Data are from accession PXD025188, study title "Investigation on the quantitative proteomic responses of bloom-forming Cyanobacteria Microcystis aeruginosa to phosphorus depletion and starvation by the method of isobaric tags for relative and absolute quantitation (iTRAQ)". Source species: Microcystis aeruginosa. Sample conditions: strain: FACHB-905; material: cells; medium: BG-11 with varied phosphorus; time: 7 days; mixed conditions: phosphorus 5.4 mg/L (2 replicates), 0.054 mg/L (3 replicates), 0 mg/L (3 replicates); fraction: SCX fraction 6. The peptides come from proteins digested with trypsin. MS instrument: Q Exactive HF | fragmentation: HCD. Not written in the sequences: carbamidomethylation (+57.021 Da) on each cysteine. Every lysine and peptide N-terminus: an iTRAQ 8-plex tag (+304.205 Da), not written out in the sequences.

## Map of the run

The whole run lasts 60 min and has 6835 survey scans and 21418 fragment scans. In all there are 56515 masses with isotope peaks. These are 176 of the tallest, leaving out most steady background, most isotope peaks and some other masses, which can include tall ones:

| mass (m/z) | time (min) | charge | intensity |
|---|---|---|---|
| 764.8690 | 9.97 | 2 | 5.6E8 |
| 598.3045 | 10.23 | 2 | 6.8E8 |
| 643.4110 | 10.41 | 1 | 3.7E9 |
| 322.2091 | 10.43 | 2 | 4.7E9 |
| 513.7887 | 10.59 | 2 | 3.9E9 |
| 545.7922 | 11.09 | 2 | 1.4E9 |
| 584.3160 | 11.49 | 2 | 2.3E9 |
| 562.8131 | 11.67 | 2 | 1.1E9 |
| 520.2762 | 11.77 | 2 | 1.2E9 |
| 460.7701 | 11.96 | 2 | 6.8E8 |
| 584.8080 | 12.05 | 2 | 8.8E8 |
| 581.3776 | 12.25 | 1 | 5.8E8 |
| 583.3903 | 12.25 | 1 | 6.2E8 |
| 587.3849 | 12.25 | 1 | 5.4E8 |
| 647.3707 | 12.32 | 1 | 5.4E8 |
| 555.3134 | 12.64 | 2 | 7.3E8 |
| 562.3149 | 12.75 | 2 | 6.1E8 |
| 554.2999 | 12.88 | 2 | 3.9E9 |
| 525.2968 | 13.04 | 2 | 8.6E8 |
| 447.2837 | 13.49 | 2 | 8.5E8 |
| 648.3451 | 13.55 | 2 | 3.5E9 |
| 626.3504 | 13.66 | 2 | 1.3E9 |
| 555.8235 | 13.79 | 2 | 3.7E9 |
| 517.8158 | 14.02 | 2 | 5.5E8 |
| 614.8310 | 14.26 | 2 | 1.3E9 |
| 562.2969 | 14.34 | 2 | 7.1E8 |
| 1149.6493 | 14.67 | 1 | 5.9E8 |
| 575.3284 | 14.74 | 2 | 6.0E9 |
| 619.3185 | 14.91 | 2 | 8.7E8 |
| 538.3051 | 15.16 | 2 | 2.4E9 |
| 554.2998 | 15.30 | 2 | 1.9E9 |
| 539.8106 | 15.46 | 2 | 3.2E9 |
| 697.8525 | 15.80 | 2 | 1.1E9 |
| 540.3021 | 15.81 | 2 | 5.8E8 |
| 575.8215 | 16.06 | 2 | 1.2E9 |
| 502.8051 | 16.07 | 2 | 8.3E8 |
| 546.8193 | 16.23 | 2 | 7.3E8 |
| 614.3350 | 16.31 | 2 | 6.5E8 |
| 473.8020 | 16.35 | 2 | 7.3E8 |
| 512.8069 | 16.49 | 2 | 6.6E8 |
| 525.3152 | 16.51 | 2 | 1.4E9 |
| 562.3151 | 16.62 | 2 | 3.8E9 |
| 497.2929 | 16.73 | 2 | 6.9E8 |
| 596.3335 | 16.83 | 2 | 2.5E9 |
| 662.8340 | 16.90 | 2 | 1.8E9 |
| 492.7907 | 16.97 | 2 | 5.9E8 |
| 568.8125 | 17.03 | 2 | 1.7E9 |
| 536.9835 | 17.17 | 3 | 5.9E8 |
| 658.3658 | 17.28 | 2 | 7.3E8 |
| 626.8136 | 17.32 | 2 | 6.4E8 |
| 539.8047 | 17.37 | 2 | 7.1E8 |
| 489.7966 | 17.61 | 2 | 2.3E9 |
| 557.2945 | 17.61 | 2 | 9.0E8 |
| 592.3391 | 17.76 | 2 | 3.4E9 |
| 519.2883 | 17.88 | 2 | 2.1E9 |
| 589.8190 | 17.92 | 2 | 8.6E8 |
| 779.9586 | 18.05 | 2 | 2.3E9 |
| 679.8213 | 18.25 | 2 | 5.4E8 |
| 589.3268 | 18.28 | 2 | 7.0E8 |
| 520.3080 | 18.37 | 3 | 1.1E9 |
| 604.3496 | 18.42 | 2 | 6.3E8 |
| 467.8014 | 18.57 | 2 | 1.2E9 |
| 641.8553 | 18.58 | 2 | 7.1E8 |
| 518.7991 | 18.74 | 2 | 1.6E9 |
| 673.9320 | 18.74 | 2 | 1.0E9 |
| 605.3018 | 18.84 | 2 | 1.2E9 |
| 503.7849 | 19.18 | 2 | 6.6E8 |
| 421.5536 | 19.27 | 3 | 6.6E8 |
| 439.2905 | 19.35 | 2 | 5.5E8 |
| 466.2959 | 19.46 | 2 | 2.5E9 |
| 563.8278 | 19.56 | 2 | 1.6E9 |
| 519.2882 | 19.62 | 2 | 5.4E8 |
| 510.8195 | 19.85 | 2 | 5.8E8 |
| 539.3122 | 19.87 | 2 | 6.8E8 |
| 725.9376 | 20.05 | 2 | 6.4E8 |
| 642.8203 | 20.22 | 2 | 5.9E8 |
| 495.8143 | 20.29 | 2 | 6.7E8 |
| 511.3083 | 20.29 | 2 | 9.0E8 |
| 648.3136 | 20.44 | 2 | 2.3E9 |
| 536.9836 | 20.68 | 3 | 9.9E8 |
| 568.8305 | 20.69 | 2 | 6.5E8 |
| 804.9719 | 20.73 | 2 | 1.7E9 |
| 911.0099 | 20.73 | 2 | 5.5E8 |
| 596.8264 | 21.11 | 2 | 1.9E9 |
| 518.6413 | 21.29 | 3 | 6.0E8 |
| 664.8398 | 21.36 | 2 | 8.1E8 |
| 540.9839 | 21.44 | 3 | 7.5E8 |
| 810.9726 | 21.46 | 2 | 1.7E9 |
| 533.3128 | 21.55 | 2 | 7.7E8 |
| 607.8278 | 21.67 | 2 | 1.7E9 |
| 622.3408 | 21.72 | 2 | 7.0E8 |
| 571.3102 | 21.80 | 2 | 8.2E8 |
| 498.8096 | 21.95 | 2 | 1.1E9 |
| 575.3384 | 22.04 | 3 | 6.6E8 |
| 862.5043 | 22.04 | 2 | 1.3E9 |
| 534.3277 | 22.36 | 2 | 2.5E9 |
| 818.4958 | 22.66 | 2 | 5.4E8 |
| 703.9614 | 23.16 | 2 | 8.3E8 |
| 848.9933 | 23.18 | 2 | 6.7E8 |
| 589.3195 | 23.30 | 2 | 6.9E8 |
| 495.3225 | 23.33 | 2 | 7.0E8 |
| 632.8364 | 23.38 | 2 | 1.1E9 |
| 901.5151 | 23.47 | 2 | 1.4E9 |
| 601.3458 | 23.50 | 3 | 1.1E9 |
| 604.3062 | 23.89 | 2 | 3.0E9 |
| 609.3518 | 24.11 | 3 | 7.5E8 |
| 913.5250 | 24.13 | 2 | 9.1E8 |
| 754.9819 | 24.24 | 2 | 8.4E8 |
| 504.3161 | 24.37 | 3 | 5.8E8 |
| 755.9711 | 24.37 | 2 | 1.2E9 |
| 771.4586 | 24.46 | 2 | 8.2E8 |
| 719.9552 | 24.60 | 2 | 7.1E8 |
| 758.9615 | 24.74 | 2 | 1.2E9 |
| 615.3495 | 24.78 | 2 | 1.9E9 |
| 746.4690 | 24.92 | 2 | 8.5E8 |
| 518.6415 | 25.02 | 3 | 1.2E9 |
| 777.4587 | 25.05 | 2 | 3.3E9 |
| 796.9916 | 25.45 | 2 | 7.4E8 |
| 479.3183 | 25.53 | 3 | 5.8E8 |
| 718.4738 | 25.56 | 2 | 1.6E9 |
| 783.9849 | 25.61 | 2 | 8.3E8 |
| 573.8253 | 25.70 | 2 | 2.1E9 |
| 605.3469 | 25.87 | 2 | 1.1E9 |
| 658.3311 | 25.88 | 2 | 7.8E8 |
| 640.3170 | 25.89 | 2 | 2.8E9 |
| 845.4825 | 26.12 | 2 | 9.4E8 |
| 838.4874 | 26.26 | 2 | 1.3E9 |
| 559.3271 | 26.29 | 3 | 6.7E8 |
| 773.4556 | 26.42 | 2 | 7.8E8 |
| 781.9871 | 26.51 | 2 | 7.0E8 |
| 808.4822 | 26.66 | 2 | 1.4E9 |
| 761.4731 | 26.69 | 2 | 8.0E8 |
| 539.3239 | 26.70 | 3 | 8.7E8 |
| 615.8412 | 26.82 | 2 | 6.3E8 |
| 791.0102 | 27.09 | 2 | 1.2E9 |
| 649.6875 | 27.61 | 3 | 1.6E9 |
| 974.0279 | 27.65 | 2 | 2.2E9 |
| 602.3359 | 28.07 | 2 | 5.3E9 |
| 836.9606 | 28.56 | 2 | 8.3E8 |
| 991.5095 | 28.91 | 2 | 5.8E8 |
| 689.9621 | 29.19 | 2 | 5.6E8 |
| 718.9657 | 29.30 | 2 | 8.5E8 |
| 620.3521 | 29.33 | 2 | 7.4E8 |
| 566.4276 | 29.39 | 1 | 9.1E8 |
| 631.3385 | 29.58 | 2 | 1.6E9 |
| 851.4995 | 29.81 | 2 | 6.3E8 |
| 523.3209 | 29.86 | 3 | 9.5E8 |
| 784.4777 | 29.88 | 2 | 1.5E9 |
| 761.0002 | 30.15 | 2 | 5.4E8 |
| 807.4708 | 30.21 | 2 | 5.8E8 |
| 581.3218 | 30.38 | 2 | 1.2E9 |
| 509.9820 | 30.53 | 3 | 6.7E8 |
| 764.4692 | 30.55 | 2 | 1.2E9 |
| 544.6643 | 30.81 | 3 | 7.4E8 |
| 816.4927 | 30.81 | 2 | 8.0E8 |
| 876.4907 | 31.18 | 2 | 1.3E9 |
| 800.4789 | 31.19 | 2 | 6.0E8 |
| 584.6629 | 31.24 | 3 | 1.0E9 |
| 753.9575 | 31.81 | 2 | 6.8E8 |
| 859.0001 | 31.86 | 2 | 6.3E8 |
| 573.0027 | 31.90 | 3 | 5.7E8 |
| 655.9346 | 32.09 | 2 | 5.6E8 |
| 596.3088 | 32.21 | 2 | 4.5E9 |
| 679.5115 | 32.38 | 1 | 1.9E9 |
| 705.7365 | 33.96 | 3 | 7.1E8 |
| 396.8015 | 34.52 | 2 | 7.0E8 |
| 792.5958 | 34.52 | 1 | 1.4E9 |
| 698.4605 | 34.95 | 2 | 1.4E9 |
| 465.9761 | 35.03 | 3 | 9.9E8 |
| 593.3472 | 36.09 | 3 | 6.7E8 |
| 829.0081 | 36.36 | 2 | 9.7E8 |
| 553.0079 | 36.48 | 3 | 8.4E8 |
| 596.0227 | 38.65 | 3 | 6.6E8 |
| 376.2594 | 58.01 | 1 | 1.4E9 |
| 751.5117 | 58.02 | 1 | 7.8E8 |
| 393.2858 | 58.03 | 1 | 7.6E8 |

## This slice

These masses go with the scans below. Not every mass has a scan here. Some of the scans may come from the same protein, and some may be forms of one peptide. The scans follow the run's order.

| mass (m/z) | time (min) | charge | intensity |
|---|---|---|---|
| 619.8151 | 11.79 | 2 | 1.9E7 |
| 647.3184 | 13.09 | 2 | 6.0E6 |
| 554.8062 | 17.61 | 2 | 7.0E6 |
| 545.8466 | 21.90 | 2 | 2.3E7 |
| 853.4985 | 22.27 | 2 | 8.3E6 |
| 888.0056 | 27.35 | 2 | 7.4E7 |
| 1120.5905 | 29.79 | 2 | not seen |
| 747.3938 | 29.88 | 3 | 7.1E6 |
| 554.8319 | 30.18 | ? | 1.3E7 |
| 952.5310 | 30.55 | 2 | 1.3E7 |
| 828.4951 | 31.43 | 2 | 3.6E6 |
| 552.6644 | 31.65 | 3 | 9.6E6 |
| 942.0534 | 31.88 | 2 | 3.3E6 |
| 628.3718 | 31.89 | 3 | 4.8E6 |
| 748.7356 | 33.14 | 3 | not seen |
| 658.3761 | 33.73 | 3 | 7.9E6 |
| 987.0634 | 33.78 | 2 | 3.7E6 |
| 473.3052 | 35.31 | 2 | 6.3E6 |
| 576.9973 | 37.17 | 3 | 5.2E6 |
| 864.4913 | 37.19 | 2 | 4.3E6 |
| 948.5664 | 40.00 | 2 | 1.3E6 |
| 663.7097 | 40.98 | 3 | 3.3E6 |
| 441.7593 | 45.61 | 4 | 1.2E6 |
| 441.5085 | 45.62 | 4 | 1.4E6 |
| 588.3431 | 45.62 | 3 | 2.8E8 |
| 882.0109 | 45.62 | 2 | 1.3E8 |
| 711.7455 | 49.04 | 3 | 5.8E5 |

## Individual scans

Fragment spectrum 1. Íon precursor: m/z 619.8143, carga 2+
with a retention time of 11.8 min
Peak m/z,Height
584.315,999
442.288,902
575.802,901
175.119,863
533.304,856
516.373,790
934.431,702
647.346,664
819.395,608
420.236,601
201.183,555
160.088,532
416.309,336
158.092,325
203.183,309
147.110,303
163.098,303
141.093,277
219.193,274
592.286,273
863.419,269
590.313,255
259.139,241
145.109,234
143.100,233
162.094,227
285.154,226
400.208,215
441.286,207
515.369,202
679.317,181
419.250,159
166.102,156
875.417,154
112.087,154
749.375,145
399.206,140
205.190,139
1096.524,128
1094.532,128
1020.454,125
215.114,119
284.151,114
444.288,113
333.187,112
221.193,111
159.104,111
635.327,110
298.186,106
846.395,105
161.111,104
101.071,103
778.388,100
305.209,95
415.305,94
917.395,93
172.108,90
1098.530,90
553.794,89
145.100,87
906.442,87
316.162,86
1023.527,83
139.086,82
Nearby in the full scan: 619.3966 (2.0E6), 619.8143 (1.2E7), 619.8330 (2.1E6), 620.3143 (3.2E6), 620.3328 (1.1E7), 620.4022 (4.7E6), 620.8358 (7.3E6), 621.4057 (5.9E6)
Sequence: DGDSVQTGR, almost certain
Source protein: Putative modulator of DNA gyrase peptidase U62 (MAE_50430, B0JWX8)
Fragment assignments: 101.071: Imm-Q, 112.087: Imm-R-NH3, 158.092: y1-NH3, 175.119: y1, 215.114: y2-NH3, 305.209: cleaved tag, 316.162: y3-NH3, 333.187: y3, 420.236: b1, 592.286: b3, 647.346: y6, 679.317: b4, 778.388: b5, 819.395: y8, 906.442: b6

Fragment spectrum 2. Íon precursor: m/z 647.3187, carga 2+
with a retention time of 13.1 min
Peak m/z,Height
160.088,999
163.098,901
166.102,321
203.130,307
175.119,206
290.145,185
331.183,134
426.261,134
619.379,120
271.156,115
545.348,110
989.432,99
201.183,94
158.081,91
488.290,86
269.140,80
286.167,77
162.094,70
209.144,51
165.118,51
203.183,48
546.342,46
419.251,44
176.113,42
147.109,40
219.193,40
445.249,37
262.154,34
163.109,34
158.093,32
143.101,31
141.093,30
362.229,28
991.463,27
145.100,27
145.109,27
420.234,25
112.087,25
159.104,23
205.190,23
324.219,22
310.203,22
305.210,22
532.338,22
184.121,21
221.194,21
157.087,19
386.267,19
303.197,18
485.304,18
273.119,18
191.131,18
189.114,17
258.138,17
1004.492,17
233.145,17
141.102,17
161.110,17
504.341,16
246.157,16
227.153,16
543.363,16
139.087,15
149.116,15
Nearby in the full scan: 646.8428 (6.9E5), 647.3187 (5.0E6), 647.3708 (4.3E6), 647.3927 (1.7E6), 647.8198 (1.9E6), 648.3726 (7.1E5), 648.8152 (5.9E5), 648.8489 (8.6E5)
Sequence: GGIDGQGDDR, highly likely
Source protein: Heat shock protein DnaJ-like (MAE_44490, B0JTG8)
Fragment assignments: 112.087: Imm-R-NH3, 158.093: y1-NH3, 175.119: y1, 273.119: y2-NH3, 290.145: y2, 305.210: cleaved tag, 362.229: b1, 419.251: b2, 504.341: a3, 532.338: b3, 1004.492: b8

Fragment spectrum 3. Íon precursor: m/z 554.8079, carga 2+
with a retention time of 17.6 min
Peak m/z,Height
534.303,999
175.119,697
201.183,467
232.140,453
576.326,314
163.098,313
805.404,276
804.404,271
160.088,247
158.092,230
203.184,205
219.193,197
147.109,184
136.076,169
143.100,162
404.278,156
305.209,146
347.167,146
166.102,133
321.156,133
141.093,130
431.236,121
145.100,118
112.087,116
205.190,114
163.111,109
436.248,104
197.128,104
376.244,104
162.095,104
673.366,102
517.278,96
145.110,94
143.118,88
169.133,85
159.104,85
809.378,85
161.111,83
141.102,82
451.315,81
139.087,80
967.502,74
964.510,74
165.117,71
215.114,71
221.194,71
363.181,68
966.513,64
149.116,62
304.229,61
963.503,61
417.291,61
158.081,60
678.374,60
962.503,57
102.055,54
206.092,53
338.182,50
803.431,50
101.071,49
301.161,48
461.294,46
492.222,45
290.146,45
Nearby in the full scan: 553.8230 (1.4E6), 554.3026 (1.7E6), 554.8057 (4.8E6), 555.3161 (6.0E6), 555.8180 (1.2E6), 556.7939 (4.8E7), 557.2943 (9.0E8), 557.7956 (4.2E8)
Sequence: MLEAQGR, about even
Source protein: magnesium chelatase (chlH, B0JKC5), if the peptide is right
Fragment assignments: 101.071: Imm-Q, 102.055: Imm-E, 112.087: Imm-R-NH3, 158.092: y1-NH3, 175.119: y1, 215.114: y2-NH3, 232.140: y2, 431.236: y4, 436.248: b1, 673.366: y6, 678.374: b3

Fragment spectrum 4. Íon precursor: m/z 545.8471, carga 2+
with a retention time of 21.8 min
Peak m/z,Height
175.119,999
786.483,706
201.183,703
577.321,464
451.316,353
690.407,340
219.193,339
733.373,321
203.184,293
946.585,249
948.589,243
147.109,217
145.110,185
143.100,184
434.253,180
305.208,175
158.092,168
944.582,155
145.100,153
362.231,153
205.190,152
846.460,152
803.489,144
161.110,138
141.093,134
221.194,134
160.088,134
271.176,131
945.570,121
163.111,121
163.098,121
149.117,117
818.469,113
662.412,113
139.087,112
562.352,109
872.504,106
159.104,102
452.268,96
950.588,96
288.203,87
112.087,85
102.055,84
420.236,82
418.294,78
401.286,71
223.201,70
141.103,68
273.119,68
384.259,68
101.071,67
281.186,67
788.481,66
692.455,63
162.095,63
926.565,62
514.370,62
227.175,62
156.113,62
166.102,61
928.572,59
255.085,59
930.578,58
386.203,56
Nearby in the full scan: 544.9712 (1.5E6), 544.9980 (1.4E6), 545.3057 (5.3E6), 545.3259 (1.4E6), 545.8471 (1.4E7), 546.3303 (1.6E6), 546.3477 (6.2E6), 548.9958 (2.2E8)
Sequence: GTNILLR, almost certain
Source protein: Putative modulator of DNA gyrase peptidase U62 (MAE_50430, B0JWX8)
Fragment assignments: 112.087: Imm-R-NH3, 158.092: y1-NH3, 175.119: y1, 271.176: y2-NH3, 288.203: y2, 362.231: b1, 384.259: y3-NH3, 401.286: y3, 514.370: y4, 577.321: b3, 662.412: a4, 690.407: b4, 803.489: b5

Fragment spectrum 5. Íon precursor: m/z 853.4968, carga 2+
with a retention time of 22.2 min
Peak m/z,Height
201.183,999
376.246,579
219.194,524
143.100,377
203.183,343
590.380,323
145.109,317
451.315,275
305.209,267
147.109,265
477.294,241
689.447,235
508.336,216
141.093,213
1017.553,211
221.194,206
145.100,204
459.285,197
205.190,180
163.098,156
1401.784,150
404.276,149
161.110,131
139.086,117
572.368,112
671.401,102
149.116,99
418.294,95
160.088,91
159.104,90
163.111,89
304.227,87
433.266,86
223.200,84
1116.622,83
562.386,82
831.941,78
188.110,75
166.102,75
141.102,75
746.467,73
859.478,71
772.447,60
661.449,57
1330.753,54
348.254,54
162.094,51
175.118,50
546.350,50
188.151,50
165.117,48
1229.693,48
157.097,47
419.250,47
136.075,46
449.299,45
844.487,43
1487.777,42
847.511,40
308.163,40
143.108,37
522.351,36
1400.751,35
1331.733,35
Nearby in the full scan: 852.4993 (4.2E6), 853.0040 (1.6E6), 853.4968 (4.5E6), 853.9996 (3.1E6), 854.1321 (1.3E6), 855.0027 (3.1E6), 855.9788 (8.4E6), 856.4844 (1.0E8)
Sequence: ATLVGTSTYGK, almost certain
Source protein: Periplasmic carboxyl-terminal protease (MAE_46780, B0JUQ2)
Fragment assignments: 136.075: Imm-Y, 305.209: cleaved tag, 348.254: a1, 376.246: b1, 449.299: a2, 451.315: y1, 459.285: b2-H2O, 477.294: b2, 508.336: y2, 562.386: a3, 572.368: b3-H2O, 590.380: b3, 661.449: a4, 671.401: y3, 689.447: b4, 746.467: b5, 772.447: y4, 844.487: parent-H2O++, 847.511: b6, 859.478: y5, 1017.553: y7, 1116.622: y8, 1229.693: y9, 1330.753: y10

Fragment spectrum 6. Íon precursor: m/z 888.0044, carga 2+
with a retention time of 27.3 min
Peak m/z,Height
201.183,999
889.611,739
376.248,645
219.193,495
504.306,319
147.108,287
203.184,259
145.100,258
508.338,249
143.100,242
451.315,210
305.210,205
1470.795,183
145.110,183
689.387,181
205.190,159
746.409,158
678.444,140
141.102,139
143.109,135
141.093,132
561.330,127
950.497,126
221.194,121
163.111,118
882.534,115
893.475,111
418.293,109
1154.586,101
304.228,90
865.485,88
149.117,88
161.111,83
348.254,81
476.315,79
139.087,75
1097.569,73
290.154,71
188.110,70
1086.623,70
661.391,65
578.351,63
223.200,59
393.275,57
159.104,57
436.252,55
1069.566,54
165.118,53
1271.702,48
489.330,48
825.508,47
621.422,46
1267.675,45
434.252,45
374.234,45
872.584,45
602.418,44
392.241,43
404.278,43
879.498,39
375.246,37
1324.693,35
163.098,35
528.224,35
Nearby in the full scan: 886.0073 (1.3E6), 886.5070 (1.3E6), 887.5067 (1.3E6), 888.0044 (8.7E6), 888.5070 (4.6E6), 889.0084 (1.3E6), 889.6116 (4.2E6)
Sequence: AQGQGFGFGLGK, almost certain
Source protein: Nucleoid-associated protein MAE_23910 (MAE_23910, B0JH61)
Fragment assignments: 305.210: cleaved tag, 348.254: a1, 376.248: b1, 451.315: y1, 476.315: a2, 504.306: b2, 508.338: y2, 561.330: b3, 621.422: y3, 661.391: a4, 678.444: y4, 689.387: b4, 746.409: b5, 825.508: y5, 865.485: a6, 879.498: parent-NH3++, 882.534: y6, 893.475: b6, 950.497: b7, 1069.566: a8, 1086.623: y8, 1097.569: b8, 1154.586: b9, 1267.675: b10, 1271.702: y10, 1324.693: b11

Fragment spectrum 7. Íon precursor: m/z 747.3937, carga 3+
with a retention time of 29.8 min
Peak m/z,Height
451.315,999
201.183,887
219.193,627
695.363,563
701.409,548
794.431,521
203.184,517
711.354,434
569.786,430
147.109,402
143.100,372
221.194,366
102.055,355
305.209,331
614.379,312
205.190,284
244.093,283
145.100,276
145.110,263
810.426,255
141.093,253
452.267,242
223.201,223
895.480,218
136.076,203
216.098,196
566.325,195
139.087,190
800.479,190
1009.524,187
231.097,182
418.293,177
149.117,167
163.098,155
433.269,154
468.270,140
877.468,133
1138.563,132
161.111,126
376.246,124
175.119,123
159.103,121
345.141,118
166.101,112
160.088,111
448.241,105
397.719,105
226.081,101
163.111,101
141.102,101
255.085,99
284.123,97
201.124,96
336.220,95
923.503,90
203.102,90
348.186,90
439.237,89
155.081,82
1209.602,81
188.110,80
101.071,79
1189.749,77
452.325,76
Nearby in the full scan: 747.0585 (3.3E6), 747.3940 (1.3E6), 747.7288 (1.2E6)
Sequence: FNEVTNEATEVSYK picked at isotope +1, almost certain
Source protein: Chaperone protein DnaK (dnaK, B0JTZ6)
Fragment assignments: 102.055: Imm-E, 136.076: Imm-Y, 305.209: cleaved tag, 345.141: internal TNE, 451.315: y1, 566.325: b2, 614.379: y2, 695.363: b3, 701.409: y3, 794.431: b4, 800.479: y4, 877.468: b5-H2O, 895.480: b5, 1009.524: b6, 1138.563: b7, 1209.602: b8

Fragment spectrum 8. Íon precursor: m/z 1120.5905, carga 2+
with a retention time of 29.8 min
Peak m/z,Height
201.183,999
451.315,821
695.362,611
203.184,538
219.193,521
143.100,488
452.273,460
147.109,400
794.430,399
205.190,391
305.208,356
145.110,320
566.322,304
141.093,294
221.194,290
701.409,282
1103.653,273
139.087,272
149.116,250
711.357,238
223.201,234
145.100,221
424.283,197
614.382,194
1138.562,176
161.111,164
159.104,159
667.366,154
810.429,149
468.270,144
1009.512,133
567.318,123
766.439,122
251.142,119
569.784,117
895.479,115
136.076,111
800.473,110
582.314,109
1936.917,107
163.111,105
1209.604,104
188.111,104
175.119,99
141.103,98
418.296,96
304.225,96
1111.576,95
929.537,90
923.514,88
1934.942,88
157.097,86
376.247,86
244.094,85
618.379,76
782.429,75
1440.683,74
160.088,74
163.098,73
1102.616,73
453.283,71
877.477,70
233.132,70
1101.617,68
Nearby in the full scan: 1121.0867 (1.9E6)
Sequence: FNEVTNEATEVSYK picked at isotope +1, almost certain
Source protein: Chaperone protein DnaK (dnaK, B0JTZ6)
Fragment assignments: 136.076: Imm-Y, 424.283: a1, 451.315: y1, 452.273: b1, 566.322: b2, 614.382: y2, 667.366: a3, 695.362: b3, 701.409: y3, 766.439: a4, 794.430: b4, 800.473: y4, 877.477: b5-H2O, 895.479: b5, 929.537: y5, 1009.512: b6, 1101.617: y7, 1102.616: y7 13C, 1111.576: parent-NH3++, 1138.562: b7, 1209.604: b8

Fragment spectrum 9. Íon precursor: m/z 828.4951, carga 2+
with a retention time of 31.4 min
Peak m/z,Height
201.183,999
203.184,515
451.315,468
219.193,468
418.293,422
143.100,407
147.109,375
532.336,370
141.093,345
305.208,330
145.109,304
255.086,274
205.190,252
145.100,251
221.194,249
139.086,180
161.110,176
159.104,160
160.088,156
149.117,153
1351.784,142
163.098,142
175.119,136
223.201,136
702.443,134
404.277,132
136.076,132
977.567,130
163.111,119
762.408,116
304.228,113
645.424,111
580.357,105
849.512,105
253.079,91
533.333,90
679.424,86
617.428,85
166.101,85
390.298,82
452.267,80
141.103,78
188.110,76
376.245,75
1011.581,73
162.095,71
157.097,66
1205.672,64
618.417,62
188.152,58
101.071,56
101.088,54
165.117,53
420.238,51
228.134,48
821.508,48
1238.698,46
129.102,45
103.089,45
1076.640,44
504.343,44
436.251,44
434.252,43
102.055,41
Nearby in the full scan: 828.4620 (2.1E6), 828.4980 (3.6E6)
Sequence: LNLGFQVEK, almost certain
Source protein: Translocation and assembly module TamB C-terminal domain-containing protein (MAE_43590, B0JSM3)
Fragment assignments: 101.071: Imm-Q, 102.055: Imm-E, 305.208: cleaved tag, 390.298: a1, 418.293: b1, 451.315: y1, 504.343: a2, 532.336: b2, 580.357: y2, 617.428: a3, 645.424: b3, 679.424: y3, 702.443: b4, 849.512: b5, 977.567: b6, 1011.581: y6, 1076.640: b7, 1205.672: b8, 1238.698: y8

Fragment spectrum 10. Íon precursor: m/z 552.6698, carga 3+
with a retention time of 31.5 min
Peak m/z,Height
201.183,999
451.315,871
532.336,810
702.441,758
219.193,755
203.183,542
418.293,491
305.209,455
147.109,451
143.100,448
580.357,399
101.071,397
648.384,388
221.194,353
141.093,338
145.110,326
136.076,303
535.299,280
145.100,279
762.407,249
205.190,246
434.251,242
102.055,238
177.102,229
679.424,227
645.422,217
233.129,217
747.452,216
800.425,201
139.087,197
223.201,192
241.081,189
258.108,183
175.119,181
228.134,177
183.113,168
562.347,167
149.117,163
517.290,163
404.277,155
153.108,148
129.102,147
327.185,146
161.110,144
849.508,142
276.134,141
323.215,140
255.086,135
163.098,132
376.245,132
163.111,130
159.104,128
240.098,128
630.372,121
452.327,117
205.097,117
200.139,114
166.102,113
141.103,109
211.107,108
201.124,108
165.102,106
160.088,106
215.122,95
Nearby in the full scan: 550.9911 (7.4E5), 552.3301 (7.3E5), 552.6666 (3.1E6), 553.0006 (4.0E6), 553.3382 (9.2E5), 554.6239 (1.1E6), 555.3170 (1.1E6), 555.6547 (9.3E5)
The same neutral mass as scan 9, at another charge and at about the same time. Recurring here: scan 9's b1, b2, b3, b4, b5, y1, y2 and y3.
Sequence: LNLGFQVEK, almost certain
Source protein: Translocation and assembly module TamB C-terminal domain-containing protein (MAE_43590, B0JSM3)
Fragment assignments: 101.071: Imm-Q, 102.055: Imm-E, 305.209: cleaved tag, 418.293: b1, 451.315: y1, 532.336: b2, 562.347: y2-H2O, 580.357: y2, 645.422: b3, 679.424: y3, 702.441: b4, 849.508: b5

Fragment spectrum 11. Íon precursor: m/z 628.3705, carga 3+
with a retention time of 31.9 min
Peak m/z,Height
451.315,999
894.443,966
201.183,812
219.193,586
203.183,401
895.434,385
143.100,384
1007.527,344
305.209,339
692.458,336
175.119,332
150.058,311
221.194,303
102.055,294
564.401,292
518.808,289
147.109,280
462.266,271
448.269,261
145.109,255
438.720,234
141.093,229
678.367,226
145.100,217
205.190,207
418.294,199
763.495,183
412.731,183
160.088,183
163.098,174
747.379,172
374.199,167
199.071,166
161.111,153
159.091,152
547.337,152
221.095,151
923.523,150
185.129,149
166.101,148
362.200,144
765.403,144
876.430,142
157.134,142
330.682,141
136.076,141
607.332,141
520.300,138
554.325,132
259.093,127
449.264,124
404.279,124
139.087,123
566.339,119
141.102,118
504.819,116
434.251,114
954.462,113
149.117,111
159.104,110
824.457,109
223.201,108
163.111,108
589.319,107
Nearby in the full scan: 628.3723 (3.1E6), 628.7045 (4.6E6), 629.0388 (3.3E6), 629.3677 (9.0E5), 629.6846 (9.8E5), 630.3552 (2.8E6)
Sequence: GSASASEILAGALK, almost certain
Source protein: Periplasmic carboxyl-terminal protease (MAE_46780, B0JUQ2)
Fragment assignments: 102.055: Imm-E, 305.209: cleaved tag, 449.264: b2, 451.315: y1, 520.300: b3, 564.401: y2, 589.319: b4-H2O, 607.332: b4, 678.367: b5, 692.458: y4, 763.495: y5, 765.403: b6, 876.430: b7-H2O, 894.443: b7, 1007.527: b8

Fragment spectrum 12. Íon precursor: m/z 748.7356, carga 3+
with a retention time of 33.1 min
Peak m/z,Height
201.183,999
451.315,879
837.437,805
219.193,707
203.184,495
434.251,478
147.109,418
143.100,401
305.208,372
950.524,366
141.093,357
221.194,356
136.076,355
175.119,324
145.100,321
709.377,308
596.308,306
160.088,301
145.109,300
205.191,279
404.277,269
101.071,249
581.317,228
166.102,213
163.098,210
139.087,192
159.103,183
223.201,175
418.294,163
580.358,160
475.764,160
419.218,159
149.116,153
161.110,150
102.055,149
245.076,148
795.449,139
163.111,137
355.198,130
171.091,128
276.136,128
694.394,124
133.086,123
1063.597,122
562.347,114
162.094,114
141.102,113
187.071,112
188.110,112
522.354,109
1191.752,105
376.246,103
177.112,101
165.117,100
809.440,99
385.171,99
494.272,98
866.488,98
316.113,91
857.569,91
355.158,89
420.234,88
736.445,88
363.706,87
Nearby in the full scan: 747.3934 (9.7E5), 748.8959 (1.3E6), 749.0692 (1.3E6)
Sequence: EFQQIIADEATNEK, almost certain
Source protein: magnesium chelatase (chlH, B0JKC5)
Fragment assignments: 101.071: Imm-Q, 102.055: Imm-E, 305.208: cleaved tag, 316.113: internal ADE, 434.251: b1, 451.315: y1, 562.347: y2-H2O, 580.358: y2, 581.317: b2, 694.394: y3, 709.377: b3, 795.449: y4, 809.440: a4, 837.437: b4, 866.488: y5, 950.524: b5, 1063.597: b6

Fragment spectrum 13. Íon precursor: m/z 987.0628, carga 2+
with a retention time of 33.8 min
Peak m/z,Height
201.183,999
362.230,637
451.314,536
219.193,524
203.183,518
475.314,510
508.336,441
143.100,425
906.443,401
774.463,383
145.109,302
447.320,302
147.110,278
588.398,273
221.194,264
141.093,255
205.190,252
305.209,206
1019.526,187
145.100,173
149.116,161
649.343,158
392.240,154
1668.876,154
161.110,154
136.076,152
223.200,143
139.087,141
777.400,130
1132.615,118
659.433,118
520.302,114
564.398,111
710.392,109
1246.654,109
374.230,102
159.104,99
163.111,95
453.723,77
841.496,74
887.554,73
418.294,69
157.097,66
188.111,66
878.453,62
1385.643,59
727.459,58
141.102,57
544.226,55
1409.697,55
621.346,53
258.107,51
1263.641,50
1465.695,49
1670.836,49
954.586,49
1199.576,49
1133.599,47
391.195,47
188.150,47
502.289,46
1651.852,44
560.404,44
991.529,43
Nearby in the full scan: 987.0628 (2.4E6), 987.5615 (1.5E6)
Sequence: SQEQEILNYIK, almost certain
Source protein: Heat shock protein DnaJ-like (MAE_44490, B0JTG8)
Fragment assignments: 136.076: Imm-Y, 305.209: cleaved tag, 391.195: internal LNY, 392.240: b1, 451.314: y1, 502.289: b2-H2O, 520.302: b2, 564.398: y2, 621.346: a3, 649.343: b3, 727.459: y3, 777.400: b4, 841.496: y4, 878.453: a5, 906.443: b5, 954.586: y5, 991.529: a6, 1019.526: b6, 1132.615: b7, 1246.654: b8, 1409.697: b9

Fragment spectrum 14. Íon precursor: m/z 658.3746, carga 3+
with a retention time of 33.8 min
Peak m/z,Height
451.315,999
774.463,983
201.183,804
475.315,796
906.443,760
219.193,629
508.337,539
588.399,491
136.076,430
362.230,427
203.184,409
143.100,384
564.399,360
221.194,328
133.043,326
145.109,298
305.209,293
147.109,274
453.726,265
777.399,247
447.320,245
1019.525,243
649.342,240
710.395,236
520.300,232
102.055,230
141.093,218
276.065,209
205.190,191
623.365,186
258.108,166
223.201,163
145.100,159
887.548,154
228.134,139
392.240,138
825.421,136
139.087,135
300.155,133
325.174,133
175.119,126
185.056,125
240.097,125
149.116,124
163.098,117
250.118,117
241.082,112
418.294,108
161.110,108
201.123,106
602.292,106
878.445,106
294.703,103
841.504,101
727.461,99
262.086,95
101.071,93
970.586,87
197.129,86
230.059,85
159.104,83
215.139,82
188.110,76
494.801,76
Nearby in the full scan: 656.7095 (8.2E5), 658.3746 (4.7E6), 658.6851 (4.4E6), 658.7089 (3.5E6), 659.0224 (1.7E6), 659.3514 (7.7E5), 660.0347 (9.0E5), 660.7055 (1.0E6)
The same neutral mass as scan 13, at another charge and at about the same time. Recurring here: scan 13's b3, b4, b5, b6, y1, y2, y3 and y4.
Sequence: SQEQEILNYIK, almost certain
Source protein: Heat shock protein DnaJ-like (MAE_44490, B0JTG8)
Fragment assignments: 101.071: Imm-Q, 102.055: Imm-E, 136.076: Imm-Y, 305.209: cleaved tag, 392.240: b1, 451.315: y1, 520.300: b2, 564.399: y2, 649.342: b3, 727.461: y3, 777.399: b4, 841.504: y4, 878.445: a5, 906.443: b5, 1019.525: b6

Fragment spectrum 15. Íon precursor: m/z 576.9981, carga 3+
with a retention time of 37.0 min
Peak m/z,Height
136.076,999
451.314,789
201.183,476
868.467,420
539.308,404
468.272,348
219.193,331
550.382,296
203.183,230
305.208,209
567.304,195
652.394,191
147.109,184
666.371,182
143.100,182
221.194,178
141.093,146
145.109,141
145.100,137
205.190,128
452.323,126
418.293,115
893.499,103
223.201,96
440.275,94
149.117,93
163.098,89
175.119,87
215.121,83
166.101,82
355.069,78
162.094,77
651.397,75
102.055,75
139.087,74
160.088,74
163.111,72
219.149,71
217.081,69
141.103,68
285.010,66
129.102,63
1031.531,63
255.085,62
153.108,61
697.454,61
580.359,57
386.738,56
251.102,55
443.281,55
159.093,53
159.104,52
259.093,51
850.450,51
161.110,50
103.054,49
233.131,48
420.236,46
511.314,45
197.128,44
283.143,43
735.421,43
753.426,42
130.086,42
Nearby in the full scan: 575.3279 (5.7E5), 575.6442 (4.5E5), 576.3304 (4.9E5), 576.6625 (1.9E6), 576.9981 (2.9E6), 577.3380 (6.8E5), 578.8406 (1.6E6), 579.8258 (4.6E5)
Sequence: YALTDYFVK picked at isotope +1, almost certain
Source protein: magnesium chelatase (chlH, B0JKC5)
Fragment assignments: 136.076: Imm-Y, 217.081: internal TD, 305.208: cleaved tag, 440.275: a1, 451.314: y1, 468.272: b1, 511.314: a2, 539.308: b2, 550.382: y2, 652.394: b3, 697.454: y3, 735.421: b4-H2O, 850.450: b5-H2O, 868.467: b5, 1031.531: b6

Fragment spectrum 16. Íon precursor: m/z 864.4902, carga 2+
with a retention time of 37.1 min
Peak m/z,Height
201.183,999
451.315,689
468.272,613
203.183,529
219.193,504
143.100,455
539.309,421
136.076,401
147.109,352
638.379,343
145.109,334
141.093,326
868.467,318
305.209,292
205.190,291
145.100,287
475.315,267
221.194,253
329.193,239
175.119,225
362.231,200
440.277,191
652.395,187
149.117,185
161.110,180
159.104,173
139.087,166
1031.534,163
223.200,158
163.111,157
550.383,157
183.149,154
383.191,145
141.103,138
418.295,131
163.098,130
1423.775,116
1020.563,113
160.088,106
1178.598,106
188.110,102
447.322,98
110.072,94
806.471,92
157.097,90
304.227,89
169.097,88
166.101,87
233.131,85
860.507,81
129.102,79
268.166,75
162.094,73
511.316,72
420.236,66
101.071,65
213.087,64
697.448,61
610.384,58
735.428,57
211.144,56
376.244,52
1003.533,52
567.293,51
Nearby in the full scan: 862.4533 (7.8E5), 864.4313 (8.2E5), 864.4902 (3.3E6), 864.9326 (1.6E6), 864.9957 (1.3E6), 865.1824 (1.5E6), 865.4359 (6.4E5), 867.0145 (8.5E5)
Sequence: YALTDYFVK, almost certain
Source protein: magnesium chelatase (chlH, B0JKC5)
Fragment assignments: 136.076: Imm-Y, 305.209: cleaved tag, 440.277: a1, 451.315: y1, 468.272: b1, 511.316: a2, 539.309: b2, 550.383: y2, 652.395: b3, 697.448: y3, 735.428: b4-H2O, 860.507: y4, 868.467: b5, 1003.533: a6, 1031.534: b6, 1178.598: b7

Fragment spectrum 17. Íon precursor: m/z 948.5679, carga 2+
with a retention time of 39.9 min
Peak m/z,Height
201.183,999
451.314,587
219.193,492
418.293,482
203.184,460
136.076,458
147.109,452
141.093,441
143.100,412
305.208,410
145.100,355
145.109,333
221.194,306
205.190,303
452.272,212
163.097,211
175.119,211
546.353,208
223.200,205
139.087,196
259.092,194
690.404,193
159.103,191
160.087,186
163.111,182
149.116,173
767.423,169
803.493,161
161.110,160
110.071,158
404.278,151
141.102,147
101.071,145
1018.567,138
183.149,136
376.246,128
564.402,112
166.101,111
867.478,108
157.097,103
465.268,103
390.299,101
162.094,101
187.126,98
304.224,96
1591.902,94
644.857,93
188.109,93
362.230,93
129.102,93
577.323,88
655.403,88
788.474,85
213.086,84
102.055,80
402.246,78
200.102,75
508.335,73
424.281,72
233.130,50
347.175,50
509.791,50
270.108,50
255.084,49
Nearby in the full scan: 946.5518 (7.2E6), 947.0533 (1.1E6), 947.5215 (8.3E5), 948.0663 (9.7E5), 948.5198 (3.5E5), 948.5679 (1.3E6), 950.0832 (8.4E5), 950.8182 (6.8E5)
Sequence: LQLETEIEALK picked at isotope +1, more likely than not
Fragment assignments: 101.071: Imm-Q, 102.055: Imm-E, 305.208: cleaved tag, 390.299: a1, 418.293: b1, 451.314: y1, 546.353: b2, 564.402: y2, 788.474: b4, 1018.567: b6

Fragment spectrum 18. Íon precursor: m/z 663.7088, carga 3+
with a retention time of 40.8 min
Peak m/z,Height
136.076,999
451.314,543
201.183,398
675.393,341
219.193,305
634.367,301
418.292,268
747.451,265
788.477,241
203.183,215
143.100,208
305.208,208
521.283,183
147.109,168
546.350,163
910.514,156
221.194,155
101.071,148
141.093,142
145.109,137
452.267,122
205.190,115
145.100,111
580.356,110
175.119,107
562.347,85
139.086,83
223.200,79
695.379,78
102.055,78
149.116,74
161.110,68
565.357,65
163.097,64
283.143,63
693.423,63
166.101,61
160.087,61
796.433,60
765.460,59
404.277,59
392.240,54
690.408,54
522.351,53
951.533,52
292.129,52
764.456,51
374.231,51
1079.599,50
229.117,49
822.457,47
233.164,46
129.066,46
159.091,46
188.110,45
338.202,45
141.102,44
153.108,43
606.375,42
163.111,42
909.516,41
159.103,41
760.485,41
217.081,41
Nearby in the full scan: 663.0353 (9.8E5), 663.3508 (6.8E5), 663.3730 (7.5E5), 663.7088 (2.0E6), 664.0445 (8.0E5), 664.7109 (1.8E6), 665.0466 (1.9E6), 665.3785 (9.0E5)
Sequence: LQELYQLTDEK picked at isotope +1, almost certain
Source protein: magnesium chelatase (chlH, B0JKC5)
Fragment assignments: 101.071: Imm-Q, 102.055: Imm-E, 136.076: Imm-Y, 305.208: cleaved tag, 418.292: b1, 451.314: y1, 546.350: b2, 562.347: y2-H2O, 580.356: y2, 675.393: b3, 695.379: y3, 760.485: a4, 788.477: b4, 796.433: y4, 909.516: y5, 910.514: y5 13C, 951.533: b5, 1079.599: b6

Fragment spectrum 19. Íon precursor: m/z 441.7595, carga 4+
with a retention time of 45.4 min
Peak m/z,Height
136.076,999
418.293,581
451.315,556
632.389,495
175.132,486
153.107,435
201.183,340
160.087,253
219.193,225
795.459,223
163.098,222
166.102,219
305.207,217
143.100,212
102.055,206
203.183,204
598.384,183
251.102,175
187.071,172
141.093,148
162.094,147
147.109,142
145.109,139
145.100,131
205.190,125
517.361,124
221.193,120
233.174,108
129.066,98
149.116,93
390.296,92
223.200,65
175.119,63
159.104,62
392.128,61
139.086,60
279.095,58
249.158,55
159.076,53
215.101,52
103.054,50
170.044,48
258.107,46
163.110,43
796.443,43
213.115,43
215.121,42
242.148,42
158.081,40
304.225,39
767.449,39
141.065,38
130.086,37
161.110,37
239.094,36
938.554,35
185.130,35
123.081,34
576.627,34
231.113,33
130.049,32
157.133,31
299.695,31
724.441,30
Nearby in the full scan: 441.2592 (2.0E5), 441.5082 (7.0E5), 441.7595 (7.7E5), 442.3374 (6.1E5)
Sequence: IVDYLAGEFK picked at isotope +1, almost certain
Source protein: Chaperone protein DnaK (dnaK, B0JTZ6)
Fragment assignments: 102.055: Imm-E, 136.076: Imm-Y, 242.148: internal LAG, 258.107: internal AGE, 299.695: y2++, 390.296: a1, 418.293: b1, 451.315: y1, 517.361: b2, 598.384: y2, 632.389: b3, 795.459: b4

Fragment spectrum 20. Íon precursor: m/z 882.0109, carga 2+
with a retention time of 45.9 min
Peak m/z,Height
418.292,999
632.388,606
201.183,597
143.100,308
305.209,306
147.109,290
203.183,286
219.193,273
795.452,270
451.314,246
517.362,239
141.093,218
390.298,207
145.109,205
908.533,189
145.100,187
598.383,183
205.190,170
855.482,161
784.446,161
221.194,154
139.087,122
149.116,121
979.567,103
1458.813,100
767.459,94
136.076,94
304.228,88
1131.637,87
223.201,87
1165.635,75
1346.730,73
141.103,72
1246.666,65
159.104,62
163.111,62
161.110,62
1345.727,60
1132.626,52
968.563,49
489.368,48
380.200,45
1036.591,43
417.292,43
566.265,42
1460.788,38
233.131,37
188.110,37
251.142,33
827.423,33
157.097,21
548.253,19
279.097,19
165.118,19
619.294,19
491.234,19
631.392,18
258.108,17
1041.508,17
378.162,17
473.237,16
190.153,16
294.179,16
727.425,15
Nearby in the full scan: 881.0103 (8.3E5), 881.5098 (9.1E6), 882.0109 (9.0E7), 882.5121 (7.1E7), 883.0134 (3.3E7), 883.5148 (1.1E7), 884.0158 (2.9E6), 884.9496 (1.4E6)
Sequence: IVDYLAGEFK, almost certain
Source protein: Chaperone protein DnaK (dnaK, B0JTZ6)
Fragment assignments: 136.076: Imm-Y, 258.108: internal AGE, 279.097: internal DY, 305.209: cleaved tag, 378.162: internal VDY, 390.298: a1, 418.292: b1, 451.314: y1, 489.368: a2, 517.362: b2, 598.383: y2, 632.388: b3, 727.425: y3, 767.459: a4, 784.446: y4, 795.452: b4, 855.482: y5, 908.533: b5, 968.563: y6, 979.567: b6, 1036.591: b7, 1131.637: y7, 1165.635: b8, 1345.727: y9, 1346.730: y9 13C

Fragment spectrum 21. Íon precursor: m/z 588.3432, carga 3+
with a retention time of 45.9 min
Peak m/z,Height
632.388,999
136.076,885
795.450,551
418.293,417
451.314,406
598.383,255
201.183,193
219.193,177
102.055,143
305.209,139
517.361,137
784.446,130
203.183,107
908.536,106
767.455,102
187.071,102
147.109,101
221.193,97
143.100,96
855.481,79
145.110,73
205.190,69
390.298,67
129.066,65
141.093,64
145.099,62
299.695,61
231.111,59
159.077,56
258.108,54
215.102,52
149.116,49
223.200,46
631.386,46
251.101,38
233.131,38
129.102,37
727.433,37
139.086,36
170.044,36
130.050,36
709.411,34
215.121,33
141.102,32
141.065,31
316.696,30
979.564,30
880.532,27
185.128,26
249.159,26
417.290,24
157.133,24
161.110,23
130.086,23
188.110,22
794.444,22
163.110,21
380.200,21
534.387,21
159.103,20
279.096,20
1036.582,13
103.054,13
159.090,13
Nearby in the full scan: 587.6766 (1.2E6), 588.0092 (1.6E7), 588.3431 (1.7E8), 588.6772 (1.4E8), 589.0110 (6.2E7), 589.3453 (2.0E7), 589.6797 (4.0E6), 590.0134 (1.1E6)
Same neutral mass as scan 20, at another charge and at about the same time. Shared peaks include that scan's b4, b5, b6, b7, y1, y2, y4 and y5.
Sequence: IVDYLAGEFK, almost certain
Source protein: Chaperone protein DnaK (dnaK, B0JTZ6)
Fragment assignments: 102.055: Imm-E, 129.066: internal AG, 136.076: Imm-Y, 157.133: internal LA-CO, 159.077: internal GE-CO, 185.128: internal LA, 187.071: internal GE, 215.102: internal VD, 251.101: internal DY-CO, 258.108: internal AGE, 279.096: internal DY, 299.695: y2++, 305.209: cleaved tag, 390.298: a1, 418.293: b1, 451.314: y1, 517.361: b2, 598.383: y2, 632.388: b3, 709.411: y3-H2O, 767.455: a4, 784.446: y4, 795.450: b4, 855.481: y5, 880.532: a5, 908.536: b5, 979.564: b6, 1036.582: b7

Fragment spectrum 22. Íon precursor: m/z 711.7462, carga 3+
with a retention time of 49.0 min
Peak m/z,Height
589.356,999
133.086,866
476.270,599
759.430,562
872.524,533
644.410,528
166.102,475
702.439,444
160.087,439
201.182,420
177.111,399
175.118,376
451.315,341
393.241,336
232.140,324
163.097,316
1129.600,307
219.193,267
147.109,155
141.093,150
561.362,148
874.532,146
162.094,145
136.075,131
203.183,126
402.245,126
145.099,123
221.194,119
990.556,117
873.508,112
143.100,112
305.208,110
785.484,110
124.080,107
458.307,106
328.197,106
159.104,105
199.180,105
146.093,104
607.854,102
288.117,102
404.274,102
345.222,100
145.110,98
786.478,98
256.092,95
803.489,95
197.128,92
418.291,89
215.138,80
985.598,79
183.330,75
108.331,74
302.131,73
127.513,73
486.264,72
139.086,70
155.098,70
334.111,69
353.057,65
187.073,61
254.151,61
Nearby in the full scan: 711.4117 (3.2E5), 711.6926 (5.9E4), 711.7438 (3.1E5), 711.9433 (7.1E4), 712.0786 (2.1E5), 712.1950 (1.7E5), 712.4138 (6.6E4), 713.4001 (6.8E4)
Sequence: GNILTADGTLIDSVILGR picked at isotope +1, almost certain
Source protein: Uncharacterized protein (MAE_25210, B0JHJ1)
Fragment assignments: 175.118: y1, 197.128: internal LT-H2O, 215.138: internal LT, 232.140: y2, 288.117: internal TAD, 302.131: internal DSV, 328.197: y3-NH3, 345.222: y3, 458.307: y4, 476.270: b2, 561.362: a3, 589.356: b3, 644.410: y6, 702.439: b4, 759.430: y7, 785.484: b5-H2O, 803.489: b5, 872.524: y8, 874.532: b6, 985.598: y9, 1129.600: b9-H2O

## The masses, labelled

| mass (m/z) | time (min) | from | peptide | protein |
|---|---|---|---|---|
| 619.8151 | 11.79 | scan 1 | DGDSVQTGR | Putative modulator of DNA gyrase peptidase U62 (B0JWX8) |
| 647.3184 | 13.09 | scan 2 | GGIDGQGDDR | Heat shock protein DnaJ-like (B0JTG8) |
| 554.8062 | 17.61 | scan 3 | MLEAQGR (only a guess) | chlH, if the peptide is right |
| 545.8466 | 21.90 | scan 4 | GTNILLR | Putative modulator of DNA gyrase peptidase U62 (B0JWX8) |
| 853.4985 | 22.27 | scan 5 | ATLVGTSTYGK | Periplasmic carboxyl-terminal protease (B0JUQ2) |
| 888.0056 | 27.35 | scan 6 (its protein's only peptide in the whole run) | AQGQGFGFGLGK | MAE_23910 (rests on one peptide) |
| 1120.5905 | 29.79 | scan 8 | FNEVTNEATEVSYK picked at isotope +1 | dnaK |
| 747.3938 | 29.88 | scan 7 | FNEVTNEATEVSYK picked at isotope +1 | dnaK |
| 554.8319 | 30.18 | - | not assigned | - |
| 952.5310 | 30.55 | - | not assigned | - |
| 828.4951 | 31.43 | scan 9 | LNLGFQVEK | Translocation and assembly module TamB C-terminal domain-containing protein (B0JSM3) |
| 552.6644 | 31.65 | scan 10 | LNLGFQVEK | Translocation and assembly module TamB C-terminal domain-containing protein (B0JSM3) |
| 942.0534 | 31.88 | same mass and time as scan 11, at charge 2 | GSASASEILAGALK | Periplasmic carboxyl-terminal protease (B0JUQ2) |
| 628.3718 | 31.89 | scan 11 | GSASASEILAGALK | Periplasmic carboxyl-terminal protease (B0JUQ2) |
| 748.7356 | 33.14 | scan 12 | EFQQIIADEATNEK | chlH |
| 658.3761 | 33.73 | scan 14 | SQEQEILNYIK | Heat shock protein DnaJ-like (B0JTG8) |
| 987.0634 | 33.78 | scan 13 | SQEQEILNYIK | Heat shock protein DnaJ-like (B0JTG8) |
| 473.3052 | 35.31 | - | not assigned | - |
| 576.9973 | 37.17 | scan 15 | YALTDYFVK picked at isotope +1 | chlH |
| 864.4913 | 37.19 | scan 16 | YALTDYFVK | chlH |
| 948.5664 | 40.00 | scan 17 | LQLETEIEALK picked at isotope +1 (uncertain) | - |
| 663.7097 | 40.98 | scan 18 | LQELYQLTDEK picked at isotope +1 | chlH |
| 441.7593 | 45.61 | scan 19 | IVDYLAGEFK picked at isotope +1 | dnaK |
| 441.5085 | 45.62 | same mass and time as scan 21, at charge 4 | IVDYLAGEFK | dnaK |
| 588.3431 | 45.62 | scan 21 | IVDYLAGEFK | dnaK |
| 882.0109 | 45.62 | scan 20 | IVDYLAGEFK | dnaK |
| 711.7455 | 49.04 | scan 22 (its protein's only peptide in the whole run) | GNILTADGTLIDSVILGR picked at isotope +1 | Uncharacterized protein (B0JHJ1) (rests on one peptide) |

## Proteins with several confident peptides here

- Scans 1 and 4: 2 peptides of Putative modulator of DNA gyrase peptidase U62 (MAE_50430, B0JWX8). These scans cover residues 35-41 and 184-192 of its 466 residues.
- Scans 2, 13 and 14: 2 peptides of Heat shock protein DnaJ-like (MAE_44490, B0JTG8). These scans cover residues 236-245 and 345-355 of its 748 residues.
- Scans 5 and 11: 2 peptides of Periplasmic carboxyl-terminal protease (MAE_46780, B0JUQ2). These scans cover residues 318-331 and 336-346 of its 441 residues.
- Scans 7, 8, 19, 20 and 21: 2 peptides of Chaperone protein DnaK (dnaK, B0JTZ6). These scans cover residues 77-90 and 231-240 of its 634 residues.
- Scans 12, 15, 16 and 18: 3 peptides of magnesium chelatase (chlH, B0JKC5). These scans cover residues 719-727, 771-784 and 1206-1216 of its 1221 residues. Scan 3 may belong here too.